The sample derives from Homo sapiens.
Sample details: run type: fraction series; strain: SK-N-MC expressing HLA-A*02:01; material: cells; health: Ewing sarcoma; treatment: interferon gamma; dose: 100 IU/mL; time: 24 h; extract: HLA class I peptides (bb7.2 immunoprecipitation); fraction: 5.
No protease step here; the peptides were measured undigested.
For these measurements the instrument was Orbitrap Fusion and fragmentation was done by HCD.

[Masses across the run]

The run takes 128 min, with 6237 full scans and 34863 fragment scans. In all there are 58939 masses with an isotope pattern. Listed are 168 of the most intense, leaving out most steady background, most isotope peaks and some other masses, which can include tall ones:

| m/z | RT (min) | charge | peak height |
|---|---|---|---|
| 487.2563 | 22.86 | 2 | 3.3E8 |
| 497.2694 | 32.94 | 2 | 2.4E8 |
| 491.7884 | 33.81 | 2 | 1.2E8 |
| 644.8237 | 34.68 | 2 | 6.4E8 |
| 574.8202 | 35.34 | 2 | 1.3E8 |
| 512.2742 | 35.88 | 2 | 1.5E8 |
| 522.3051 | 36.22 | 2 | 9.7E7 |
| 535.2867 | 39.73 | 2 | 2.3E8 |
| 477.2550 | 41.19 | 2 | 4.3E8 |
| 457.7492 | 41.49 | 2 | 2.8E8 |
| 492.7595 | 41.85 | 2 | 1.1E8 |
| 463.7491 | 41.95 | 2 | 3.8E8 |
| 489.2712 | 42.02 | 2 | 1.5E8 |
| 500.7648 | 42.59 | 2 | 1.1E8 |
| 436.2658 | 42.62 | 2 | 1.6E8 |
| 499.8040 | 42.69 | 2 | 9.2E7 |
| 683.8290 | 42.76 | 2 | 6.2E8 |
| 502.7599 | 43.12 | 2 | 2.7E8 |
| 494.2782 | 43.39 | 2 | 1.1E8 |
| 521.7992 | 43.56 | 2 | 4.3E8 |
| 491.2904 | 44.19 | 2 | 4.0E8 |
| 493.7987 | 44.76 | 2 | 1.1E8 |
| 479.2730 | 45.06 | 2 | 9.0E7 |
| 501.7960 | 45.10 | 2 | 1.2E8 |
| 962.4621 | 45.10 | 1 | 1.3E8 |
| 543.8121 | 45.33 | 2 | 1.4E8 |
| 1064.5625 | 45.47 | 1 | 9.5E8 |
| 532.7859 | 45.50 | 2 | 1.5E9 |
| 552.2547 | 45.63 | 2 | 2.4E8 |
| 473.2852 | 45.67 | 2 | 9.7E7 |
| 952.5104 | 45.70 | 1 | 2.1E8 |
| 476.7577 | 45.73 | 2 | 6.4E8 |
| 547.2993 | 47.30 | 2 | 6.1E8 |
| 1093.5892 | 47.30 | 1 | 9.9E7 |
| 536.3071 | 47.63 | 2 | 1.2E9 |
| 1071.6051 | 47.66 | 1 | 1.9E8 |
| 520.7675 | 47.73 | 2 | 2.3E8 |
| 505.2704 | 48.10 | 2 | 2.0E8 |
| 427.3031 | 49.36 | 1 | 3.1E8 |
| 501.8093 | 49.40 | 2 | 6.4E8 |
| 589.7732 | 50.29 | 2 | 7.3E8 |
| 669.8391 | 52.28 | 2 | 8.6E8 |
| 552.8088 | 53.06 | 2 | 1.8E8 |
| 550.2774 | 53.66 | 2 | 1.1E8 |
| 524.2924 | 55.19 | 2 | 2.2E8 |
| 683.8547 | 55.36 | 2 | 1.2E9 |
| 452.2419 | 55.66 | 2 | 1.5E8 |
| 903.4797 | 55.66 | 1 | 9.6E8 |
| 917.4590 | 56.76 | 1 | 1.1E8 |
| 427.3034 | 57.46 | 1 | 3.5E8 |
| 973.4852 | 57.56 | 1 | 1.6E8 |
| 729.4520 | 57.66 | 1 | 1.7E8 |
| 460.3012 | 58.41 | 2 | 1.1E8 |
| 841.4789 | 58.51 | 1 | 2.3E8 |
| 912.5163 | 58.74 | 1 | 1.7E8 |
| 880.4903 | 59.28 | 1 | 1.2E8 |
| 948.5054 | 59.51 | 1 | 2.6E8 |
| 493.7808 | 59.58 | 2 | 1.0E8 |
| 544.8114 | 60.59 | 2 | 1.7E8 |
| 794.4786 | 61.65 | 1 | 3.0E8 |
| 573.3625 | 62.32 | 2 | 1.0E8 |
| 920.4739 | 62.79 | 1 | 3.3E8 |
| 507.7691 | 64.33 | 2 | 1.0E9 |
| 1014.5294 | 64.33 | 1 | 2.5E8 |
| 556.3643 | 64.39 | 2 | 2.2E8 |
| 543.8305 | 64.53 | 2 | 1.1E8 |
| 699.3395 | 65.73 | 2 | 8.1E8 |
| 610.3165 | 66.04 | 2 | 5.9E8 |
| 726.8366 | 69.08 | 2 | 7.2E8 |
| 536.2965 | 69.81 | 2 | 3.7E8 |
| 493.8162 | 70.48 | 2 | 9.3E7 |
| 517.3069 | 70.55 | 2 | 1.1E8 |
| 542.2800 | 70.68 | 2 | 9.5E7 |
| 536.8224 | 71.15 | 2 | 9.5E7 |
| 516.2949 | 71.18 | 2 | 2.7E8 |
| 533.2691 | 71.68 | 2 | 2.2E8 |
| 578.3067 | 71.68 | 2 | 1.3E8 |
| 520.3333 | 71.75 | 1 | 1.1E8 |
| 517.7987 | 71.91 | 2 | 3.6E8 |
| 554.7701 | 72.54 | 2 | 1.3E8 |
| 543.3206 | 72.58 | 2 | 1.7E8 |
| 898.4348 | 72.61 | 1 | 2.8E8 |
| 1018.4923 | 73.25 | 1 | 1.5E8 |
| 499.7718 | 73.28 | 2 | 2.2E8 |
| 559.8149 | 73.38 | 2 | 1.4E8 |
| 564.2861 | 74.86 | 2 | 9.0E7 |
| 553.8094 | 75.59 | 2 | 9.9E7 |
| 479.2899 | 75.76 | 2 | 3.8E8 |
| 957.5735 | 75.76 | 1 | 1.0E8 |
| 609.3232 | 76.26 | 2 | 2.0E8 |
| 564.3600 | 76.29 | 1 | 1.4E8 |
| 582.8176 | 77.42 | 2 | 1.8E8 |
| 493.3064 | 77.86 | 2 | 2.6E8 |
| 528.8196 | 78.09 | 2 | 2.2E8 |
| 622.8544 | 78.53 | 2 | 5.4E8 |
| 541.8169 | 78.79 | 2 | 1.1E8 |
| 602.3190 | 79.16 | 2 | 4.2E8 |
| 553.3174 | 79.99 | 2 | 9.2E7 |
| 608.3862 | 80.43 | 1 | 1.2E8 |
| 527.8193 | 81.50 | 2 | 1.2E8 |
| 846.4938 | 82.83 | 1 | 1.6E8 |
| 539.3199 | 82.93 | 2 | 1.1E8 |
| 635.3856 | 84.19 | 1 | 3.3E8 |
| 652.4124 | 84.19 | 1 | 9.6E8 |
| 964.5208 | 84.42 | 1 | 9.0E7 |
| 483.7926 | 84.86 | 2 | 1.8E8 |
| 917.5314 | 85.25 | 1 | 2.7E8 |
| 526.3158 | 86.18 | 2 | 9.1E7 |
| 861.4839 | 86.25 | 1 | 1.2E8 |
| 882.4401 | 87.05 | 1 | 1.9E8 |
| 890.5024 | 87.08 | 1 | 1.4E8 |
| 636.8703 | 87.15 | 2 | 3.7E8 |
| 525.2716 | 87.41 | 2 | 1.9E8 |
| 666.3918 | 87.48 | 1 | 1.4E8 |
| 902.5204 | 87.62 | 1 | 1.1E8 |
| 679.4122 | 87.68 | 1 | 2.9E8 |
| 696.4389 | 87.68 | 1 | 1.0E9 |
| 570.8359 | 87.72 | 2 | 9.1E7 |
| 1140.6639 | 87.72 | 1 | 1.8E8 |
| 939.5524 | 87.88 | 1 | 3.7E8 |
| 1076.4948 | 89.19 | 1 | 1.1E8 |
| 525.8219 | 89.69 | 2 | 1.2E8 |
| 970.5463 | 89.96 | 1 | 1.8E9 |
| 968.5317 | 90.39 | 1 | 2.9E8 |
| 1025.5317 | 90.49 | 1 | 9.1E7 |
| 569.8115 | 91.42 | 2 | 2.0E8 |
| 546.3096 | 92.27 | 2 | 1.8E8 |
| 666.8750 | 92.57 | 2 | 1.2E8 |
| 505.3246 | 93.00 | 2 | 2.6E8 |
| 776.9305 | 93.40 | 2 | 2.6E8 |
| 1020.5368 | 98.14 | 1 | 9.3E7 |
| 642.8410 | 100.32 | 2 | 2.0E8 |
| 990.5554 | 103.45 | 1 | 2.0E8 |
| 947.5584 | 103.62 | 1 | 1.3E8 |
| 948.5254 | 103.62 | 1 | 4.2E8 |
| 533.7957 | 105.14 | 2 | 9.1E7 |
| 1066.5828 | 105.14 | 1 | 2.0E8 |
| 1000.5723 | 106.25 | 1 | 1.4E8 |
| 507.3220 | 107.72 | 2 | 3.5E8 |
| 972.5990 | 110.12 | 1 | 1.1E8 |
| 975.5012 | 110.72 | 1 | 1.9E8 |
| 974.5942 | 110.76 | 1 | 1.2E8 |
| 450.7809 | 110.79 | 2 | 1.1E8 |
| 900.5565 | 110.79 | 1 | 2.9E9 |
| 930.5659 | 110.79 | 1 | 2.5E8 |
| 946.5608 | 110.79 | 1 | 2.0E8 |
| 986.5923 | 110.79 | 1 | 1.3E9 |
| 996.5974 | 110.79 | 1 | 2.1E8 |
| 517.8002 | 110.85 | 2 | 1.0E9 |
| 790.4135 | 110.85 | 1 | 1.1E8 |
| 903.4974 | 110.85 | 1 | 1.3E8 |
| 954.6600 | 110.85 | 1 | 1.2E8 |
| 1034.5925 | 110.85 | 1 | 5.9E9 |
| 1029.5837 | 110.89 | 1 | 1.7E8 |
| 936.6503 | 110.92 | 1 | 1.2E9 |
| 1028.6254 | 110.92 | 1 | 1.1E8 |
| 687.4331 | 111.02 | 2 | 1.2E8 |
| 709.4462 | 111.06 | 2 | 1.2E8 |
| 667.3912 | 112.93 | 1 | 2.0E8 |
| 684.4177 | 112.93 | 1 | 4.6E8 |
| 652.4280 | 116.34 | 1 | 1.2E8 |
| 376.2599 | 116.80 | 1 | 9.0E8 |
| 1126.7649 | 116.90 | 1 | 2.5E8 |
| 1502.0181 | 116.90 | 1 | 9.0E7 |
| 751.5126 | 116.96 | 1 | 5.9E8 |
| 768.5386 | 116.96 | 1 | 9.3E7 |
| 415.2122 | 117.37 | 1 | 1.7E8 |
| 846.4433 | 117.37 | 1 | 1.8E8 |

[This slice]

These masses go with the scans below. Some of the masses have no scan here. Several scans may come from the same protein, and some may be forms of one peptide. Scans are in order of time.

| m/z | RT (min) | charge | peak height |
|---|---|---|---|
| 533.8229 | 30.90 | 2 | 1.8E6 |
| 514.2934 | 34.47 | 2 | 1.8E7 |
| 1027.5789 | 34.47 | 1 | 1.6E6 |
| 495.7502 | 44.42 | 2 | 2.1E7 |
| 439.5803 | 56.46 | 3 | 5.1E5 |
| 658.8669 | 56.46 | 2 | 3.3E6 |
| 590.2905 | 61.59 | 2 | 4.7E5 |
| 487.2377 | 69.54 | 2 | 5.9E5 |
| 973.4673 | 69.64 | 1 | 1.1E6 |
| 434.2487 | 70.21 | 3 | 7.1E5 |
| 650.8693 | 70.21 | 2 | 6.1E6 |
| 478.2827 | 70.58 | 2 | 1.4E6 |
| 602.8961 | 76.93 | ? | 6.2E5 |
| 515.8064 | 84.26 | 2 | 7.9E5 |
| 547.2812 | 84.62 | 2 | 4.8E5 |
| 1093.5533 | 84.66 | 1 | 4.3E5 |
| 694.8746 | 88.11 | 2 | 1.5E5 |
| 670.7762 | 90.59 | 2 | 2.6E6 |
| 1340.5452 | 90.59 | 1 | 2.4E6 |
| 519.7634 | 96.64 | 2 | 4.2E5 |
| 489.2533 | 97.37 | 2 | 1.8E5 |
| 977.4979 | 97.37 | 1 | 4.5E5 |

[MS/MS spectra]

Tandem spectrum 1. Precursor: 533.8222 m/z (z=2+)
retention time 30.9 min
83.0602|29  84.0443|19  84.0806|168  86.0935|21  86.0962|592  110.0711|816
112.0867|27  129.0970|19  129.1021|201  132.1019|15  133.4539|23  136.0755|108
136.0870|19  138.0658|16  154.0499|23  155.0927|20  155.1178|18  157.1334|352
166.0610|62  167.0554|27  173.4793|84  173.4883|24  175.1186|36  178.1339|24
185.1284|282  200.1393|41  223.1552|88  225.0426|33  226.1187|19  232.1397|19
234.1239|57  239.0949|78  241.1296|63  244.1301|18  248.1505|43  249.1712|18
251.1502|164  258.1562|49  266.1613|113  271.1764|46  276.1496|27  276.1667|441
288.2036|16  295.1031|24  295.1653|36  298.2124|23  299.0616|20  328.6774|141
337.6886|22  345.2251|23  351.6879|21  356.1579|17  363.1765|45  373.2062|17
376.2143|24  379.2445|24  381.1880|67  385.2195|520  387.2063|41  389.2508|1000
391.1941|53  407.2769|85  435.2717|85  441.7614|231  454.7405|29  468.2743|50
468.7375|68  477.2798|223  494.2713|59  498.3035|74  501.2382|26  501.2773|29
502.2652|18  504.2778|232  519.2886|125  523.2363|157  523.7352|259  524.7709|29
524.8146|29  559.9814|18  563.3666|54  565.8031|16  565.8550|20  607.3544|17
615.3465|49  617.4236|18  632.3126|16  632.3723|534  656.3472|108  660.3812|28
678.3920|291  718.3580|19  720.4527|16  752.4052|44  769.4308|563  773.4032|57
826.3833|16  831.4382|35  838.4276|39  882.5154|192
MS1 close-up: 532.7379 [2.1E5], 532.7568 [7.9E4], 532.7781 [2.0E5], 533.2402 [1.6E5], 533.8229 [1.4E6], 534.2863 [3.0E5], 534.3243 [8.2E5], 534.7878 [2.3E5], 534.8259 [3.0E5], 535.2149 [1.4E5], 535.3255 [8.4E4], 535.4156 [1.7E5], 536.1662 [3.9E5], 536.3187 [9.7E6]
Peaks accounted for:
- y1, 132.1019
- y2, 288.2036
- y3, 389.2508
- y4, 504.2778
- y5, 632.3723
- y6, 769.4308
- y6++, 385.2195
- y7, 882.5154
- y7++, 441.7614
- y8++, 498.3035
- b2, 185.1284
- b3, 298.2124
- b4, 435.2717
- b5, 563.3666
- b6, 678.3920
- b8++, 468.2743
- y2-NH3, 271.1764
- y4-NH3++, 244.1301
- y5-NH3, 615.3465
- y6-NH3, 752.4052
- y6-H2O++, 376.2143
- b6-H2O, 660.3812
- a2, 157.1334
- a4, 407.2769
- prec-H2O++, 524.8146
- int(LH-CO), 223.1552
- int(LH), 251.1502
- int(TR), 258.1562
- int(HK), 266.1613
- int(LHK), 379.2445
- int(HKD), 381.1880
- int(LHKD), 494.2713
- int(KDTR), 501.2773
- immonium K-NH3, 84.0806
- immonium L/I, 86.0962
- immonium H, 110.0711
- immonium R-NH3, 112.0867
Likeliest peptide: ALLHKDTRL
Est. probability: 0.99
From: Midnolin (MIDN, Q504T8)

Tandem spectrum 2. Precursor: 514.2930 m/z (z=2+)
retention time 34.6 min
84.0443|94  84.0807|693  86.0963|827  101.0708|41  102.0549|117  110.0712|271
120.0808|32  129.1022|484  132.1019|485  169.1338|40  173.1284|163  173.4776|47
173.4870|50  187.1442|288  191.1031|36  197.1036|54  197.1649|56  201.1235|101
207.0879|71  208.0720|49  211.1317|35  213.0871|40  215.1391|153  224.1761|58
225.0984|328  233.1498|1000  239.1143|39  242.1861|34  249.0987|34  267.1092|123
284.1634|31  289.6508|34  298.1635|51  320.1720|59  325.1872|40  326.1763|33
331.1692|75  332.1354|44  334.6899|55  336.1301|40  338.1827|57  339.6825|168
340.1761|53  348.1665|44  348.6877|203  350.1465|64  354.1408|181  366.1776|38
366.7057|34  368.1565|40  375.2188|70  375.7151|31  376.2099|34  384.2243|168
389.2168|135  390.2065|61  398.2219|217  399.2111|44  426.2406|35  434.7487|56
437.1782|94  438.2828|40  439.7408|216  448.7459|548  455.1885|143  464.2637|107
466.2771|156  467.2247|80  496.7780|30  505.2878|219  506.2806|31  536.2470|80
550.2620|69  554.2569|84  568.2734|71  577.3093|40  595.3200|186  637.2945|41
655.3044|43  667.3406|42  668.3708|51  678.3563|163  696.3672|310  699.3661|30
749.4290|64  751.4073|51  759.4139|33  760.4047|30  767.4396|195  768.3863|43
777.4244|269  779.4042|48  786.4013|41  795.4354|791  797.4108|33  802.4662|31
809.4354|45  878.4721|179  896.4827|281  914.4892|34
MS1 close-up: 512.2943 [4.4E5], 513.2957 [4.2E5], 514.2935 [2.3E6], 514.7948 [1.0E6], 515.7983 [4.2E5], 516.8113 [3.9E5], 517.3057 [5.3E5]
Peaks accounted for:
- y1, 132.1019
- y2, 233.1498
- y6, 699.3661
- y7, 786.4013
- b2, 242.1861
- b4, 466.2771
- b5, 595.3200
- b5++, 298.1635
- b6, 696.3672
- b6++, 348.6877
- b7, 795.4354
- b7++, 398.2219
- b8, 896.4827
- b8++, 448.7459
- y2-H2O, 215.1391
- y7-H2O, 768.3863
- b2-H2O, 224.1761
- b5-H2O, 577.3093
- b5-NH3++, 289.6508
- b6-H2O, 678.3563
- b6-H2O++, 339.6825
- b6-NH3++, 340.1761
- b7-H2O, 777.4244
- b7-H2O++, 389.2168
- b8-H2O, 878.4721
- b8-H2O++, 439.7408
- a4, 438.2828
- a6, 668.3708
- a7, 767.4396
- prec-H2O++, 505.2878
- int(LS-CO), 173.1284
- int(SH-CO), 197.1036
- int(LS), 201.1235
- int(SH-H2O), 207.0879
- int(SH), 225.0984
- int(HE-CO), 239.1143
- int(HE-H2O), 249.0987
- int(HE), 267.1092
- int(LSH-H2O), 320.1720
- int(SHE-H2O), 336.1301
- int(LSH), 338.1827
- int(HET-H2O), 350.1465
- int(SHE), 354.1408
- int(HET), 368.1565
- int(SHET), 455.1885
- int(LSHE), 467.2247
- immonium E-H2O, 84.0443
- immonium K-NH3, 84.0807
- immonium L/I, 86.0963
- immonium E, 102.0549
- immonium H, 110.0712
Likeliest peptide: KLSHETVTI
Est. probability: 0.99
From: Small nuclear ribonucleoprotein Sm D1 (SNRPD1, P62314)

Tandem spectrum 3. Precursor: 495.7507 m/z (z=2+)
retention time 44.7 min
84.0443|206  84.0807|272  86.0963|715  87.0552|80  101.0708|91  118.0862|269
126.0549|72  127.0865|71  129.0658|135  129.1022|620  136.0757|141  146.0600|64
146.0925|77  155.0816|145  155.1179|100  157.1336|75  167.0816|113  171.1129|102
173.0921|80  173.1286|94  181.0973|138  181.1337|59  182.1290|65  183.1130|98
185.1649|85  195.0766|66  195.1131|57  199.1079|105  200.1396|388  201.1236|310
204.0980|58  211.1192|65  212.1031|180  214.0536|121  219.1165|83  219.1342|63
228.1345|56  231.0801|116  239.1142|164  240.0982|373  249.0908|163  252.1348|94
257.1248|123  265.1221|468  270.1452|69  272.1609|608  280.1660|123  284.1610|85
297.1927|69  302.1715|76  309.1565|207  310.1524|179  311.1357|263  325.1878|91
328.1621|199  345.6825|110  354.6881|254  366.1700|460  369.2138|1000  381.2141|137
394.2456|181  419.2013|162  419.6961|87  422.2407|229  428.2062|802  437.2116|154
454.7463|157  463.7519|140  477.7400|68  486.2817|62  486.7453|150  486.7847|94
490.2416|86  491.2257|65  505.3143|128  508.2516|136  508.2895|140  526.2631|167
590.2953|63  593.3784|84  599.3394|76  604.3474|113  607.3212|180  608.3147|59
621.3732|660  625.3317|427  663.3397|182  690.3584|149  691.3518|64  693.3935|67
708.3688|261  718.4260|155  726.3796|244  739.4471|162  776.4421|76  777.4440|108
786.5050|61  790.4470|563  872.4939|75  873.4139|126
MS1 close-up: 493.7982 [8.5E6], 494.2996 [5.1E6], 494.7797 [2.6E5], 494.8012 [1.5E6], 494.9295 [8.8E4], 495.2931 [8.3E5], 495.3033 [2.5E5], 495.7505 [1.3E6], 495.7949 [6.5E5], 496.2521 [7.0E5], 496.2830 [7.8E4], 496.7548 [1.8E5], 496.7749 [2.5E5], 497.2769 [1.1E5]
Peaks accounted for:
- y1, 118.0862
- y2, 265.1221
- y3, 366.1700
- y6, 663.3397
- b2, 257.1248
- b3, 328.1621
- b5, 526.2631
- b6, 625.3317
- b7, 726.3796
- b8, 873.4139
- y2-CH4SO, 201.1236
- y3-CH4SO, 302.1715
- y6-CH4SO, 599.3394
- b2-H2O, 239.1142
- b2-NH3, 240.0982
- b3-H2O, 310.1524
- b3-NH3, 311.1357
- b5-H2O, 508.2516
- b6-H2O, 607.3212
- b7-H2O, 708.3688
- a1, 101.0708
- prec-CH4SO++, 463.7519
- prec-H2O++, 486.7453
- int(APT-H2O), 252.1348
- int(APT), 270.1452
- int(APTV), 369.2138
- immonium Q-NH3, 84.0443
Likeliest peptide: QQAPTVTM(+15.99)V
Est. probability: 0.99
From: Forkhead box protein K1 (FOXK1, P85037)

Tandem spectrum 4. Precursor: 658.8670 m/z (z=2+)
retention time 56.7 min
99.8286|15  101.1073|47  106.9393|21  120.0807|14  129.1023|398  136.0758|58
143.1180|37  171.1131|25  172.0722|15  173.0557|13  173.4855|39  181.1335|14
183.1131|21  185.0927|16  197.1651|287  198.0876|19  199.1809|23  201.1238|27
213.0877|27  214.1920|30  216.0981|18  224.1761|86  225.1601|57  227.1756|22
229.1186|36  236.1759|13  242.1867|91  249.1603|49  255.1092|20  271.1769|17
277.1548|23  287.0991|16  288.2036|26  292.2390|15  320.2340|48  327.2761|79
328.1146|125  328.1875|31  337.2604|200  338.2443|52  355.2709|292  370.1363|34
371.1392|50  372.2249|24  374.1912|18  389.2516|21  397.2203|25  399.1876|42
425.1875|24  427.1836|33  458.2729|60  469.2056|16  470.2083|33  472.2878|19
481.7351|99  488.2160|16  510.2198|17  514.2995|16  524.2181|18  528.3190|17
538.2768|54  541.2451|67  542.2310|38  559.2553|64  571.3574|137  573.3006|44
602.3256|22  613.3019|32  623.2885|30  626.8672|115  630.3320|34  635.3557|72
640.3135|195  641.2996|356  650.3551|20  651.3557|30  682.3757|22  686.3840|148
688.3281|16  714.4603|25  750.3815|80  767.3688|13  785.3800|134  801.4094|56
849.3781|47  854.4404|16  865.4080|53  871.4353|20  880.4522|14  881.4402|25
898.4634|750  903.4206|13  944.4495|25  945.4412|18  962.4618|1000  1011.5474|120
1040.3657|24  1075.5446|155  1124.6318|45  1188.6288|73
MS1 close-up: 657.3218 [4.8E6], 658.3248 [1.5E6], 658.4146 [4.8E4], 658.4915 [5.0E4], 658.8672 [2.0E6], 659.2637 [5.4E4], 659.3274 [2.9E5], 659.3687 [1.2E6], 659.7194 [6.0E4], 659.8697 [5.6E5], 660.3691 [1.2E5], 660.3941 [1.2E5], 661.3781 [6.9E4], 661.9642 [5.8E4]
Peaks accounted for:
- y2, 288.2036
- y3, 389.2516
- y5, 635.3557
- y6, 750.3815
- y7, 865.4080
- y8, 962.4618
- y8++, 481.7351
- y9, 1075.5446
- y9++, 538.2768
- y10, 1188.6288
- b2, 242.1867
- b3, 355.2709
- b6, 682.3757
- y2-NH3, 271.1769
- y3-NH3, 372.2249
- y4-CH4SO, 472.2878
- y5-CH4SO, 571.3574
- y6-CH4SO, 686.3840
- y7-CH4SO, 801.4094
- y8-CH4SO, 898.4634
- y8-H2O, 944.4495
- y8-NH3, 945.4412
- y9-CH4SO, 1011.5474
- y10-CH4SO, 1124.6318
- b2-H2O, 224.1761
- b2-NH3, 225.1601
- b3-H2O, 337.2604
- b3-NH3, 338.2443
- a1, 101.1073
- a2, 214.1920
- a3, 327.2761
- prec-CH4SO++, 626.8672
- prec-NH3++, 650.3551
- int(PDD), 328.1146
- int(PDDV), 427.1836
Likeliest peptide: KLIPDDVM(+15.99)TRL
Est. probability: 0.99
From: GTP:AMP phosphotransferase AK3, mitochondrial (AK3, Q9UIJ7)

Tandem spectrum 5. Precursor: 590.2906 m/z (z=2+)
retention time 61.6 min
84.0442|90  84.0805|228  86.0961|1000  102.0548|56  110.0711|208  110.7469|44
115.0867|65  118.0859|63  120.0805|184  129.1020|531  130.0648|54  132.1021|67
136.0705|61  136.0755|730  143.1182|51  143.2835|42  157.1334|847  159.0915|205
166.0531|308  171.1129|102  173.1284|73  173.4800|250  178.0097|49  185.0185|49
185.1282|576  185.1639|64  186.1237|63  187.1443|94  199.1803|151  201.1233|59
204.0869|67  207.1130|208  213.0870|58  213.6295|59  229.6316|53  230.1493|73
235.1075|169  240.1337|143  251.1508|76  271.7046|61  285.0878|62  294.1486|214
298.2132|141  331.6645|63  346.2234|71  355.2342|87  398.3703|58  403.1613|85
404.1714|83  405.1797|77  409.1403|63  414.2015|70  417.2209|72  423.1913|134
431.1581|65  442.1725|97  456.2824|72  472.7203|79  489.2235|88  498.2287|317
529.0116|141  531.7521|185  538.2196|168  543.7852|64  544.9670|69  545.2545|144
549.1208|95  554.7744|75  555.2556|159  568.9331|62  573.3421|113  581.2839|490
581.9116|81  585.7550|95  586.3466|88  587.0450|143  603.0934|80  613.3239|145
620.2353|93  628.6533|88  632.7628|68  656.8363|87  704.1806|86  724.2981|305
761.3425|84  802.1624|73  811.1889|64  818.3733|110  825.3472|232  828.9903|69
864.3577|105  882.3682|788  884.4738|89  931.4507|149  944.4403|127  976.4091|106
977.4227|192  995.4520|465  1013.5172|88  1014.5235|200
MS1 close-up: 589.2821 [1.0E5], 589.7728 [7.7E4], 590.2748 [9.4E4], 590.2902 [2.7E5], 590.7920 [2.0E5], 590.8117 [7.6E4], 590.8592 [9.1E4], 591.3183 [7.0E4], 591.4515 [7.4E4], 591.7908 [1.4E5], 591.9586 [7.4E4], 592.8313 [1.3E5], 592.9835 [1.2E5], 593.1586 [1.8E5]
Peaks accounted for:
- y1, 166.0531
- y2, 294.1486
- y3, 423.1913
- y4, 538.2196
- y5, 724.2981
- y6, 825.3472
- y7, 882.3682
- y8, 995.4520
- y8++, 498.2287
- y9++, 554.7744
- b2, 185.1282
- b3, 298.2132
- b4, 355.2342
- b5, 456.2824
- b9, 1014.5235
- y2-CH4SO, 230.1493
- y3-H2O, 405.1797
- y6-CH4SO, 761.3425
- y6-H2O++, 404.1714
- y7-CH4SO, 818.3733
- y7-H2O, 864.3577
- y8-CH4SO, 931.4507
- y8-H2O++, 489.2235
- a2, 157.1334
- prec-H2O++, 581.2839
- int(LG-CO), 143.1182
- int(LG), 171.1129
- int(TWD), 403.1613
- int(WDE), 431.1581
- immonium E-H2O, 84.0442
- immonium K-NH3, 84.0805
- immonium L/I, 86.0961
- immonium E, 102.0548
- immonium W, 159.0915
Likeliest peptide: ALLGTWDEKM(+15.99)
Est. probability: 0.99
From: Oxysterol-binding protein 1 (OSBP, P22059)

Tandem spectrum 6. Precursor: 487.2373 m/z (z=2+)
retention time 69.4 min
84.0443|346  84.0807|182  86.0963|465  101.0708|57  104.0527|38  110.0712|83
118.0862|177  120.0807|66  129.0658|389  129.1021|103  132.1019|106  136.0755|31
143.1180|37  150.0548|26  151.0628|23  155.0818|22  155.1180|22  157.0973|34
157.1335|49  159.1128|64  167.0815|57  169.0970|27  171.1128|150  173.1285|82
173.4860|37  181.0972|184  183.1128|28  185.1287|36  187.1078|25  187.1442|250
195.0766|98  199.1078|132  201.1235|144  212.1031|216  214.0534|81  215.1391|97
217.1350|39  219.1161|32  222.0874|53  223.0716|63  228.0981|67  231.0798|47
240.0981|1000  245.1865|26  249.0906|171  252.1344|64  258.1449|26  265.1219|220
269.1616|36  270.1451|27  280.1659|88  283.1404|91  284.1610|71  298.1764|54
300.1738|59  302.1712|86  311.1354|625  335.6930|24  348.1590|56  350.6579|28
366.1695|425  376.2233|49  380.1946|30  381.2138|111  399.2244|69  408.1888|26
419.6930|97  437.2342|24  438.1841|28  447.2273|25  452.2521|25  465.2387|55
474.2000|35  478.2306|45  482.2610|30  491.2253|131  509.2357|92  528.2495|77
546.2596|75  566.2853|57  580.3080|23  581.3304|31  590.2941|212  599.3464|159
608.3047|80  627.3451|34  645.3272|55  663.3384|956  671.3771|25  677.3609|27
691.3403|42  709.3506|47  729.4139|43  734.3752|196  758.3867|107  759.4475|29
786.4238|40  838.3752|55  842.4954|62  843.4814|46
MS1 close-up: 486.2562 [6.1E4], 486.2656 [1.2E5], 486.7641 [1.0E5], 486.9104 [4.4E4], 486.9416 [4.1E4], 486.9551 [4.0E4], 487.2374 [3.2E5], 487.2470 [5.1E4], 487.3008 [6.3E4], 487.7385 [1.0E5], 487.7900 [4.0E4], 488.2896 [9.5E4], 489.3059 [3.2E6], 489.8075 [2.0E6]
Compared with scan 3, the neutral mass is about 17.03 Da lighter. Shared peaks include scan 3's y1, y2, y3 and y6. Moved by the same mass: scan 3's b2 to 240.0981, b3 to 311.1354, b5 to 509.2357, b6 to 608.3047, b7 to 709.3506.
Peaks accounted for:
- y1, 118.0862
- y2, 265.1219
- y3, 366.1695
- y4, 465.2387
- y5, 566.2853
- y6, 663.3384
- y7, 734.3752
- b2, 240.0981
- b3, 311.1354
- b4, 408.1888
- b5, 509.2357
- b6, 608.3047
- b7, 709.3506
- y2-CH4SO, 201.1235
- y3-CH4SO, 302.1712
- y3-H2O, 348.1590
- y4-H2O, 447.2273
- y6-H2O, 645.3272
- b2-H2O, 222.0874
- b2-NH3, 223.0716
- b5-H2O, 491.2253
- b6-H2O, 590.2941
- b7-H2O, 691.3403
- b8-H2O, 838.3752
- a1, 84.0443
- a2, 212.1031
- a3, 283.1404
- a4, 380.1946
- a6, 580.3080
- prec-H2O++, 478.2306
- int(AP), 169.0970
- int(PT-CO), 171.1128
- int(PT-H2O), 181.0972
- int(PT), 199.1078
- int(TM(+15.99)-H2O), 231.0798
- int(TM(+15.99)), 249.0906
- int(APT-H2O), 252.1344
- int(APT), 270.1451
- int(PTV-H2O), 280.1659
- int(PTV), 298.1764
- int(PTVT), 399.2244
- int(PTVTM(+15.99)), 546.2596
- immonium Q, 101.0708
- immonium M, 104.0527
Likeliest peptide: (-17.03)-QQAPTVTM(+15.99)V
Est. probability: 0.99
From: Forkhead box protein K1 (FOXK1, P85037)

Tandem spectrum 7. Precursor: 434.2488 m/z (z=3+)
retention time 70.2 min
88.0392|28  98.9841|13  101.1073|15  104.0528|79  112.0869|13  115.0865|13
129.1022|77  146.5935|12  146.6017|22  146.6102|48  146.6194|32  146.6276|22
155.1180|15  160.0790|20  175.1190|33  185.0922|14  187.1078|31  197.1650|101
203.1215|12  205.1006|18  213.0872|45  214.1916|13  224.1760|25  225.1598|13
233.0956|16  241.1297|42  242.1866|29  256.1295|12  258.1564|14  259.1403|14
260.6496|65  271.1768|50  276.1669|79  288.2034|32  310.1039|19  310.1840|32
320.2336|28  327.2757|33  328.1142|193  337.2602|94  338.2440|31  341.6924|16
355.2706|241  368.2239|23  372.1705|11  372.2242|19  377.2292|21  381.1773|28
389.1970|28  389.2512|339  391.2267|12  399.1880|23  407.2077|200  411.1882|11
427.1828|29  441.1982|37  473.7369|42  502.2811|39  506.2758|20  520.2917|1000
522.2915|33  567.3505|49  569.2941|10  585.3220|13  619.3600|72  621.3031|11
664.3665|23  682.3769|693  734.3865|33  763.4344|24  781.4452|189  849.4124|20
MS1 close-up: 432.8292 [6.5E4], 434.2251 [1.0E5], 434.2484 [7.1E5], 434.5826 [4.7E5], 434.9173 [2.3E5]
Relative to scan 4, this peptide measures about 15.99 Da lighter. Recurring here: that scan's b2, b3, b6, y2 and y3. Shifted by that mass, divided by the ion's charge: that scan's y5 to 619.3600, y6 to 734.3865, y7 to 849.4124, y8++ to 473.7369.
Peaks accounted for:
- y2, 288.2034
- y3, 389.2512
- y4, 520.2917
- y4++, 260.6496
- y5, 619.3600
- y5++, 310.1840
- y6, 734.3865
- y7, 849.4124
- y8++, 473.7369
- b2, 242.1866
- b3, 355.2706
- b5, 567.3505
- b6, 682.3769
- b6++, 341.6924
- b7, 781.4452
- b7++, 391.2267
- b10++, 585.3220
- y2-NH3, 271.1768
- y3-NH3, 372.2242
- y4-H2O, 502.2811
- b2-H2O, 224.1760
- b2-NH3, 225.1598
- b3-H2O, 337.2602
- b3-NH3, 338.2440
- b6-H2O, 664.3665
- b7-H2O, 763.4344
- a1, 101.1073
- a2, 214.1916
- a3, 327.2757
- int(PD-CO), 185.0922
- int(MT-CO), 205.1006
- int(PD), 213.0872
- int(MT), 233.0956
- int(TR), 258.1564
- int(PDD), 328.1142
- int(MTR), 389.1970
- int(PDDV), 427.1828
- int(IPDD), 441.1982
- immonium D, 88.0392
- immonium M, 104.0528
- immonium R-NH3, 112.0869
Likeliest peptide: KLIPDDVMTRL
Est. probability: 0.99
From: GTP:AMP phosphotransferase AK3, mitochondrial (AK3, Q9UIJ7)

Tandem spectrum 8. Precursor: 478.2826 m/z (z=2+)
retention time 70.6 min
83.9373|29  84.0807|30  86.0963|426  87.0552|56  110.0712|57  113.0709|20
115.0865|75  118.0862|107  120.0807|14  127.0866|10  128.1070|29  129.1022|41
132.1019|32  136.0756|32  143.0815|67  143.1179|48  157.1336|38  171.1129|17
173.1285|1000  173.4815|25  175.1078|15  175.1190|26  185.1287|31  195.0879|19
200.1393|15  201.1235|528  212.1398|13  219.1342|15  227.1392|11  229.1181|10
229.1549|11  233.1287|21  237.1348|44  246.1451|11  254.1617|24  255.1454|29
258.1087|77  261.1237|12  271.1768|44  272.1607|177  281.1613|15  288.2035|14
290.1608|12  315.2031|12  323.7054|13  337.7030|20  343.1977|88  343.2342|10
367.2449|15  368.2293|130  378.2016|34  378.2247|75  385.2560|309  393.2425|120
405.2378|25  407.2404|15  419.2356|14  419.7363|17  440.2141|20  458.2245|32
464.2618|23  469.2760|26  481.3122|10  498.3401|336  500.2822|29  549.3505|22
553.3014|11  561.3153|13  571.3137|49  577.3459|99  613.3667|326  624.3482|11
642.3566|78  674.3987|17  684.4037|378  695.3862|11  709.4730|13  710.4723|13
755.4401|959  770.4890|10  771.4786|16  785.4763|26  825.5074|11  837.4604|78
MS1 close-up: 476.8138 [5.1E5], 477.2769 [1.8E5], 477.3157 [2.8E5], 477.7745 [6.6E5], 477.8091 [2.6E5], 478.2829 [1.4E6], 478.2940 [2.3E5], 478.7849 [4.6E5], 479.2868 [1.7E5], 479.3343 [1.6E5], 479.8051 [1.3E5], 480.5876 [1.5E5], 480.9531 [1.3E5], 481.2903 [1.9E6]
Peaks accounted for:
- y1, 132.1019
- y2, 288.2035
- y3, 385.2560
- y4, 498.3401
- y5, 613.3667
- y6, 684.4037
- y7, 755.4401
- y7++, 378.2247
- b2, 201.1235
- b3, 272.1607
- b4, 343.1977
- b5, 458.2245
- b6, 571.3137
- y2-NH3, 271.1768
- y3-H2O, 367.2449
- y3-NH3, 368.2293
- y4-NH3, 481.3122
- b5-H2O, 440.2141
- b6-H2O, 553.3014
- a2, 173.1285
- a4, 315.2031
- prec-H2O++, 469.2760
- int(AA-CO), 115.0865
- int(AA), 143.0815
- int(LA-CO), 157.1336
- int(LA), 185.1287
- int(DI), 229.1181
- int(PR), 254.1617
- int(AAD), 258.1087
- immonium L/I, 86.0963
Likeliest peptide: SLAADIPRL
Est. probability: 0.99
From: Citramalyl-CoA lyase, mitochondrial (CLYBL, Q8N0X4)

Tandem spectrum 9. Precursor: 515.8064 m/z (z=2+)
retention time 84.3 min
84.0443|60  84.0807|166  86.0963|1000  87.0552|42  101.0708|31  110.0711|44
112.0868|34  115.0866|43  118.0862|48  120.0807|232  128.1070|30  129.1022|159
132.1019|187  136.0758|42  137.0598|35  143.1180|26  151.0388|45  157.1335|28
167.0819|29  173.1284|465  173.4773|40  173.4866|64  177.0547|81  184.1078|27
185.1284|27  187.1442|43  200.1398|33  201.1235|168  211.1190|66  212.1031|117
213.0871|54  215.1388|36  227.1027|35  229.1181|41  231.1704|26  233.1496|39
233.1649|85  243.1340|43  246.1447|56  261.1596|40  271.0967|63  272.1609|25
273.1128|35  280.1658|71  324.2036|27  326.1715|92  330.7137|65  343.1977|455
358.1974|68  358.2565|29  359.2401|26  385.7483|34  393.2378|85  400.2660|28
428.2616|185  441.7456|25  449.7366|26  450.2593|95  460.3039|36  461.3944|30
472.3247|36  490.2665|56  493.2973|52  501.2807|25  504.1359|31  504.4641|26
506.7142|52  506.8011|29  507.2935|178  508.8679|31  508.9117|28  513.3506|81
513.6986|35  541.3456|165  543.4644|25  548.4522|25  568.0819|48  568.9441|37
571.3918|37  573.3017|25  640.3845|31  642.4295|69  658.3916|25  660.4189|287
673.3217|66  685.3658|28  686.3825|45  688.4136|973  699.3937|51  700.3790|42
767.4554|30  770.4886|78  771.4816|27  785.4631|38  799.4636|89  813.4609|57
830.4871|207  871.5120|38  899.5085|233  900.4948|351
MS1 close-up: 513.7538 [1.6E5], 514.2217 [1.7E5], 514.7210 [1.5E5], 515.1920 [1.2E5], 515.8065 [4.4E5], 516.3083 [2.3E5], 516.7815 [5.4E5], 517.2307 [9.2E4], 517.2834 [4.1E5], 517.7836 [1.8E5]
Peaks accounted for:
- y1, 132.1019
- y2, 246.1447
- y3, 343.1977
- y4, 490.2665
- y7, 830.4871
- b2, 201.1235
- b3, 272.1609
- b4, 428.2616
- b5, 541.3456
- b6, 688.4136
- b7, 785.4631
- b7++, 393.2378
- b8, 899.5085
- b8++, 450.2593
- y2-NH3, 229.1181
- y3-NH3, 326.1715
- y7-NH3, 813.4609
- b7-H2O, 767.4554
- b8-NH3++, 441.7456
- a2, 173.1284
- a4, 400.2660
- a5, 513.3506
- a6, 660.4189
- a8, 871.5120
- prec-H2O++, 506.8011
- prec-NH3++, 507.2935
- int(LA-CO), 157.1335
- int(PN-CO), 184.1078
- int(LA), 185.1284
- int(PN), 212.1031
- int(LF-CO), 233.1649
- int(LF), 261.1596
- immonium L/I, 86.0963
- immonium N, 87.0552
- immonium R-NH3, 112.0868
- immonium F, 120.0807
Likeliest peptide: SLARLFPNL
Est. probability: 0.99
From: Tubulin-specific chaperone cofactor E-like protein (TBCEL, Q5QJ74)

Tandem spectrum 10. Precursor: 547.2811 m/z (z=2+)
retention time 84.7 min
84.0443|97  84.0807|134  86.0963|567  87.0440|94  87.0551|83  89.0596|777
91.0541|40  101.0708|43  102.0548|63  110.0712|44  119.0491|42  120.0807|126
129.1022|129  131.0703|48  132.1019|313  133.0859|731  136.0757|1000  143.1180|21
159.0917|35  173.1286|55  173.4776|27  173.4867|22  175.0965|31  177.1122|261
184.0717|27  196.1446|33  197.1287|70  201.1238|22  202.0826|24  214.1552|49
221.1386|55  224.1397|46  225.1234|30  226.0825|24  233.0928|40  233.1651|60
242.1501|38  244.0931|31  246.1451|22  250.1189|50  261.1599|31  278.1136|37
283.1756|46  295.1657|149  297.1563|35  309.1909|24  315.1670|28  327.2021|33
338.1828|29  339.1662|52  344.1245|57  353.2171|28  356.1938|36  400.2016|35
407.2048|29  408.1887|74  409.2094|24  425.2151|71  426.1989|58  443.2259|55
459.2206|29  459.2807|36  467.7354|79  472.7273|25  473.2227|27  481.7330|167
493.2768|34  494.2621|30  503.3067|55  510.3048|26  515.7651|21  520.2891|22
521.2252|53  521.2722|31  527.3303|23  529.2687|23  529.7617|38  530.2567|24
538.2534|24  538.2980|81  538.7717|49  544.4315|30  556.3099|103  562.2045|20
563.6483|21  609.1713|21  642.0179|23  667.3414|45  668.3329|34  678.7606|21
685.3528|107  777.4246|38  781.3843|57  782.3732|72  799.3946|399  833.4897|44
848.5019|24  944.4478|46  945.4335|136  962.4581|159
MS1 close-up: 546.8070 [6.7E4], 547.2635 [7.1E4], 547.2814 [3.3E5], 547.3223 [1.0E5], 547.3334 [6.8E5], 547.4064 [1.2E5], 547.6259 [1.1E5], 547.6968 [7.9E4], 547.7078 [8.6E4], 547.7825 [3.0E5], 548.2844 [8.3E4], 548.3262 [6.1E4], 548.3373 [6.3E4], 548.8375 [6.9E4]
Peaks accounted for:
- y1, 132.1019
- y2, 295.1657
- y3, 409.2094
- y4, 538.2534
- b2, 242.1501
- b3, 356.1938
- b4, 443.2259
- b5, 556.3099
- b6, 685.3528
- b7, 799.3946
- b8, 962.4581
- y4-NH3, 521.2252
- b2-H2O, 224.1397
- b2-NH3, 225.1234
- b3-H2O, 338.1828
- b3-NH3, 339.1662
- b4-H2O, 425.2151
- b4-NH3, 426.1989
- b5-H2O, 538.2980
- b6-H2O, 667.3414
- b6-NH3, 668.3329
- b7-H2O, 781.3843
- b7-NH3, 782.3732
- b8-H2O, 944.4478
- b8-NH3, 945.4335
- a1, 101.0708
- a2, 214.1552
- prec-NH3++, 538.7717
- int(SI-CO), 173.1286
- int(NS-H2O), 184.0717
- int(SI), 201.1238
- int(NS), 202.0826
- int(EN-H2O), 226.0825
- int(EN), 244.0931
- int(NY-CO), 250.1189
- int(NY), 278.1136
- int(LNS-H2O), 297.1563
- int(LNS), 315.1670
- immonium E-H2O, 84.0443
- immonium L/I, 86.0963
- immonium N, 87.0551
- immonium E, 102.0548
- immonium Y, 136.0757
Likeliest peptide: QLNSIENYL
Est. probability: 0.99
From: Atos homolog protein A (ATOSA, Q32MH5)

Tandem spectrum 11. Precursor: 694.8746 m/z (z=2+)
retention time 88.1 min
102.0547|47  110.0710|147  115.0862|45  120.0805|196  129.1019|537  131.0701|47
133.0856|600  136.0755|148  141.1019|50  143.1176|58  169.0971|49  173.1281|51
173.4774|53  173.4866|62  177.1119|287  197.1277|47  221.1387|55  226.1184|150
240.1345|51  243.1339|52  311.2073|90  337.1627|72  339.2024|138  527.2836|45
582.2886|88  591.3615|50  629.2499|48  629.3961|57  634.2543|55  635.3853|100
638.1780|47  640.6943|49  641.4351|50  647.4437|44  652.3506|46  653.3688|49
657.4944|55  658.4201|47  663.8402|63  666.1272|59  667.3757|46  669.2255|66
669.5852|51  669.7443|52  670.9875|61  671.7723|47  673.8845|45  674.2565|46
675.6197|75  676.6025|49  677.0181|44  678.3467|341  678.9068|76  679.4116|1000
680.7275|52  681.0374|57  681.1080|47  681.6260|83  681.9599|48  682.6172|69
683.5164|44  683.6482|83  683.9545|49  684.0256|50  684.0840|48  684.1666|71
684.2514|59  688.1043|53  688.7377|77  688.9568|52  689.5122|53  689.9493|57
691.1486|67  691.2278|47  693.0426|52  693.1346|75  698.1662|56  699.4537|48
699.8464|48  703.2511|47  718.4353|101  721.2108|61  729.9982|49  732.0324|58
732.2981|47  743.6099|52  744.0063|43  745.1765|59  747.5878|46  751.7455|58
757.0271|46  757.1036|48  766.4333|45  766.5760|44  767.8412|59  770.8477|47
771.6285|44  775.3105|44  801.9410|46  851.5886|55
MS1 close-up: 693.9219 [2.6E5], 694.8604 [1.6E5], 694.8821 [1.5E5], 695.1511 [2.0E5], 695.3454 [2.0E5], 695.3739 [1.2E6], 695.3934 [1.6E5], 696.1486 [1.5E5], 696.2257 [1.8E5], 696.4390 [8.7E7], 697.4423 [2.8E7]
Peaks accounted for: none
Likeliest peptide: not identified

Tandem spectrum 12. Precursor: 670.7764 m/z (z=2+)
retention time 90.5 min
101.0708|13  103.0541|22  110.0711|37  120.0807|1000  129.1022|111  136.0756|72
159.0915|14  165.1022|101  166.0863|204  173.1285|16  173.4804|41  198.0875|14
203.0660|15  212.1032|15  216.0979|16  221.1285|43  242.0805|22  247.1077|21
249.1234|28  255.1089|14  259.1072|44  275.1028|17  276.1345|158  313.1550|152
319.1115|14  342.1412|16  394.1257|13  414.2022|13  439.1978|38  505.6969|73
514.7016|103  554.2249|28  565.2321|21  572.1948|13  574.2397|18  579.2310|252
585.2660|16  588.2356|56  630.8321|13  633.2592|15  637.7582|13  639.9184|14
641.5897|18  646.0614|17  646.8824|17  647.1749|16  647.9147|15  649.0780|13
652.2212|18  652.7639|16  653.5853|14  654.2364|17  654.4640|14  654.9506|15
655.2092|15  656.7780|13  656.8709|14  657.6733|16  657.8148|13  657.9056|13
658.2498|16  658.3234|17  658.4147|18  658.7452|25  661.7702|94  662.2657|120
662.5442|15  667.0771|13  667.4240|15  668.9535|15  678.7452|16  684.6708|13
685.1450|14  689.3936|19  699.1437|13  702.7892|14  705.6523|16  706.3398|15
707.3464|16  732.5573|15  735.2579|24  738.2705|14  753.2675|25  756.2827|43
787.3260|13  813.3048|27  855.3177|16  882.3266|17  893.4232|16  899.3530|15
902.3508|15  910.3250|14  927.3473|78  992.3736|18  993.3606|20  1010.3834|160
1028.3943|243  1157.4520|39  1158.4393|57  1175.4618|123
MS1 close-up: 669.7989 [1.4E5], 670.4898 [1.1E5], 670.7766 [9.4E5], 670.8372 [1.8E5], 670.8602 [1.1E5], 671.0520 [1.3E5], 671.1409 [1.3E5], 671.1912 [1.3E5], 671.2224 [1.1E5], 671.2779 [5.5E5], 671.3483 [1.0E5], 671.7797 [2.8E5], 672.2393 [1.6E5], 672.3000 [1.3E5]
Peaks accounted for:
- y1, 166.0863
- y2, 313.1550
- y3, 414.2022
- y5, 585.2660
- y7, 787.3260
- y8, 902.3508
- b2, 276.1345
- b3, 439.1978
- b4, 554.2249
- b6, 756.2827
- b7, 813.3048
- b8, 927.3473
- b9, 1028.3943
- b10, 1175.4618
- b2-NH3, 259.1072
- b5-NH3, 652.2212
- b6-H2O, 738.2705
- b8-NH3, 910.3250
- b9-H2O, 1010.3834
- b10-H2O, 1157.4520
- b10-NH3, 1158.4393
- a8, 899.3530
- prec-H2O++, 661.7702
- prec-NH3++, 662.2657
- int(NT-H2O), 198.0875
- int(DS), 203.0660
- int(NT), 216.0979
- int(TF-CO), 221.1285
- int(TF), 249.1234
- int(YDD), 394.1257
- immonium Q, 101.0708
- immonium F, 120.0807
- immonium Y, 136.0756
Likeliest peptide: FQYDDSGNTFF
Est. probability: 0.99
From: Translocation protein SEC63 homolog (SEC63, Q9UGP8)

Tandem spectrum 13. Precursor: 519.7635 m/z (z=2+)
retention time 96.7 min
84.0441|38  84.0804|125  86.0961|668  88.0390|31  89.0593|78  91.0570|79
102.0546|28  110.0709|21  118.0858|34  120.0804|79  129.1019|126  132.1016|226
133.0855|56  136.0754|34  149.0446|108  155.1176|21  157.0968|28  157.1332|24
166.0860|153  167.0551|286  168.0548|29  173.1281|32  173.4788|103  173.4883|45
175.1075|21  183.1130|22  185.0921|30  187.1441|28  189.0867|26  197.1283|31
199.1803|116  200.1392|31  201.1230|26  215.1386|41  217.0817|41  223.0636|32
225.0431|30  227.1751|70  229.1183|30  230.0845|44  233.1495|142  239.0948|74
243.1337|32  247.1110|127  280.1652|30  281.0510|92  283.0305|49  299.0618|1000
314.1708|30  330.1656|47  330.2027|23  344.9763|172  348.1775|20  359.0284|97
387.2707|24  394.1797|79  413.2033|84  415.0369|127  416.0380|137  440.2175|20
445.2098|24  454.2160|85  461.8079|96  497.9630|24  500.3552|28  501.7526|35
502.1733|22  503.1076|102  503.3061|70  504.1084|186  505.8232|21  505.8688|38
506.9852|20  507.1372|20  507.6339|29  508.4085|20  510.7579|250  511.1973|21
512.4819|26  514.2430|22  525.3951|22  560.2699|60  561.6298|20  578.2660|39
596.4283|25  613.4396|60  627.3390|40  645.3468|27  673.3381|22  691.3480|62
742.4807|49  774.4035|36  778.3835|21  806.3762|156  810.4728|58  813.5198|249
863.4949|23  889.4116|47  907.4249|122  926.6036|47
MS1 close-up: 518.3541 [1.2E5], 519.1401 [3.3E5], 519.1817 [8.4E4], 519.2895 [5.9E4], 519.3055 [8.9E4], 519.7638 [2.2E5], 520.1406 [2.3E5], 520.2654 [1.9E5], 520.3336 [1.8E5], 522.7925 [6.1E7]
Peaks accounted for:
- y1, 132.1016
- y2, 233.1495
- y3, 348.1775
- y6, 645.3468
- b2, 247.1110
- b3, 394.1797
- b5, 578.2660
- b6, 691.3480
- b7, 806.3762
- b8, 907.4249
- y2-H2O, 215.1386
- y3-H2O, 330.1656
- y6-H2O, 627.3390
- y7-H2O, 774.4035
- b2-CH4SO, 183.1130
- b6-H2O, 673.3381
- b8-H2O, 889.4116
- a7, 778.3835
- prec-H2O++, 510.7579
- int(PSLD), 413.2033
- immonium L/I, 86.0961
- immonium D, 88.0390
- immonium F, 120.0804
Likeliest peptide: VM(+15.99)FPSLDTL
Est. probability: 0.99
From: Tubulin-specific chaperone cofactor E-like protein (TBCEL, Q5QJ74)
Another precursor seems to contribute: ILAELLLRV (2+, m/z 520.35): y1 118.0858, b2 227.1751, y3 387.2707, y4 500.3552, y5 613.4396, y6 742.4807, y7 813.5198, y8 926.6036

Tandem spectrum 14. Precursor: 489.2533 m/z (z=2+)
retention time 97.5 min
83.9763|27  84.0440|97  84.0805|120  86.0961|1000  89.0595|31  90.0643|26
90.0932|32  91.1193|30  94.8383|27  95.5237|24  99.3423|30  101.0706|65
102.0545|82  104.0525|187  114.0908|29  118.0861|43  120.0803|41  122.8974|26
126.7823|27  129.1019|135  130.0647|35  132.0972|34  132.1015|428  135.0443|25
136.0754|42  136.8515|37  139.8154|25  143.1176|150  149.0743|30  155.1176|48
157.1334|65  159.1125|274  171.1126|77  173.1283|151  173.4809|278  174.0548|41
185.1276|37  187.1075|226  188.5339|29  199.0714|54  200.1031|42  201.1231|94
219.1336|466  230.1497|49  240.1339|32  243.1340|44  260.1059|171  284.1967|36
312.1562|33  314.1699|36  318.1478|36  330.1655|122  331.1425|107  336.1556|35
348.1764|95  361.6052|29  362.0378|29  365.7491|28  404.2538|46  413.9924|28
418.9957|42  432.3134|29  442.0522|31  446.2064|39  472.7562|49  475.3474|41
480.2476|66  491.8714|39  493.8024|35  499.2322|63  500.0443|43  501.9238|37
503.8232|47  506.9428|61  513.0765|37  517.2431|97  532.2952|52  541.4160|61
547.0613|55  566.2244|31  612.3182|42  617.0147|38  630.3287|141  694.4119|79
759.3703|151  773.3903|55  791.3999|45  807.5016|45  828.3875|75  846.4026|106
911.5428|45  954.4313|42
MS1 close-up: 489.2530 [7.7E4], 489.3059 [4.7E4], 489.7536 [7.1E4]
Peaks accounted for:
- y1, 132.1015
- y2, 219.1336
- y3, 348.1764
- y5, 532.2952
- y7, 791.3999
- b2, 187.1075
- b3, 318.1478
- b4, 446.2064
- b5, 517.2431
- b6, 630.3287
- b7, 759.3703
- b8, 846.4026
- y1-H2O, 114.0908
- y2-H2O, 201.1231
- y3-H2O, 330.1655
- y7-H2O, 773.3903
- b5-H2O, 499.2322
- b6-H2O, 612.3182
- b8-H2O, 828.3875
- a2, 159.1125
- prec-H2O++, 480.2476
- int(AL-CO), 157.1334
- int(AL), 185.1276
- int(QA), 200.1031
- int(LE), 243.1340
- int(MQ), 260.1059
- int(ALE), 314.1699
- int(MQA), 331.1425
- immonium E-H2O, 84.0440
- immonium L/I, 86.0961
- immonium Q, 101.0706
- immonium E, 102.0545
- immonium M, 104.0525
Likeliest peptide: SVMQALESL
Est. probability: 0.99
From: Midnolin (MIDN, Q504T8)

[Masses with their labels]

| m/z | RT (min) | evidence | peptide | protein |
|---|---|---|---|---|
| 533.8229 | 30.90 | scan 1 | ALLHKDTRL | MIDN |
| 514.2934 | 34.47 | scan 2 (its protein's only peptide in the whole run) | KLSHETVTI | SNRPD1 (rests on one peptide) |
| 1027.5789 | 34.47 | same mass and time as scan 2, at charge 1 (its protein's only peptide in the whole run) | KLSHETVTI | SNRPD1 (rests on one peptide) |
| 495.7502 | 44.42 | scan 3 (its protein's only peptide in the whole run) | QQAPTVTM(+15.99)V | FOXK1 (rests on one peptide) |
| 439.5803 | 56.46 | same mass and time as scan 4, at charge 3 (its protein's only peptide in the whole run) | KLIPDDVM(+15.99)TRL | AK3 (rests on one peptide) |
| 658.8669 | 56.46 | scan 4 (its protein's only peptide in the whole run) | KLIPDDVM(+15.99)TRL | AK3 (rests on one peptide) |
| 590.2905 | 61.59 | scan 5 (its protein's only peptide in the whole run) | ALLGTWDEKM(+15.99) | OSBP (rests on one peptide) |
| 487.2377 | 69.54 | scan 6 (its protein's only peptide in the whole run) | (-17.03)-QQAPTVTM(+15.99)V | FOXK1 (rests on one peptide) |
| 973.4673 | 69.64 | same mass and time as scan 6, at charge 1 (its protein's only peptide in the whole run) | (-17.03)-QQAPTVTM(+15.99)V | FOXK1 (rests on one peptide) |
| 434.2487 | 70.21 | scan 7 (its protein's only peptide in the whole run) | KLIPDDVMTRL | AK3 (rests on one peptide) |
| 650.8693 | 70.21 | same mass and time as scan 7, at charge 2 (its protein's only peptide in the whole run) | KLIPDDVMTRL | AK3 (rests on one peptide) |
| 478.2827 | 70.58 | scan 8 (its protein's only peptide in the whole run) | SLAADIPRL | CLYBL (rests on one peptide) |
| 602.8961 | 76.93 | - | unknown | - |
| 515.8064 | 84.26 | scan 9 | SLARLFPNL | TBCEL |
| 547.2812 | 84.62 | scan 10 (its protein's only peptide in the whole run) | QLNSIENYL | ATOSA (rests on one peptide) |
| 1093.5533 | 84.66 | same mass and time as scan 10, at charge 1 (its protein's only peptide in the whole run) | QLNSIENYL | ATOSA (rests on one peptide) |
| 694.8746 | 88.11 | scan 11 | unknown | - |
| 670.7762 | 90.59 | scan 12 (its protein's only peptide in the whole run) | FQYDDSGNTFF | SEC63 (rests on one peptide) |
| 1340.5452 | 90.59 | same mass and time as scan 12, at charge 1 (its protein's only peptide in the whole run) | FQYDDSGNTFF | SEC63 (rests on one peptide) |
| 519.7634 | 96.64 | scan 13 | VM(+15.99)FPSLDTL | TBCEL |
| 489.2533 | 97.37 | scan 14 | SVMQALESL | MIDN |
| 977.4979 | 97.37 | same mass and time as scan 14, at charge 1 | SVMQALESL | MIDN |

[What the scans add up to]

- Scans 1 and 14: 2 peptides of Midnolin (MIDN, Q504T8). These scans cover residues 72-80 and 116-124 of its 468 residues.
- Scans 9 and 13: 2 peptides of Tubulin-specific chaperone cofactor E-like protein (TBCEL, Q5QJ74). These scans cover residues 197-205 and 221-229 of its 424 residues.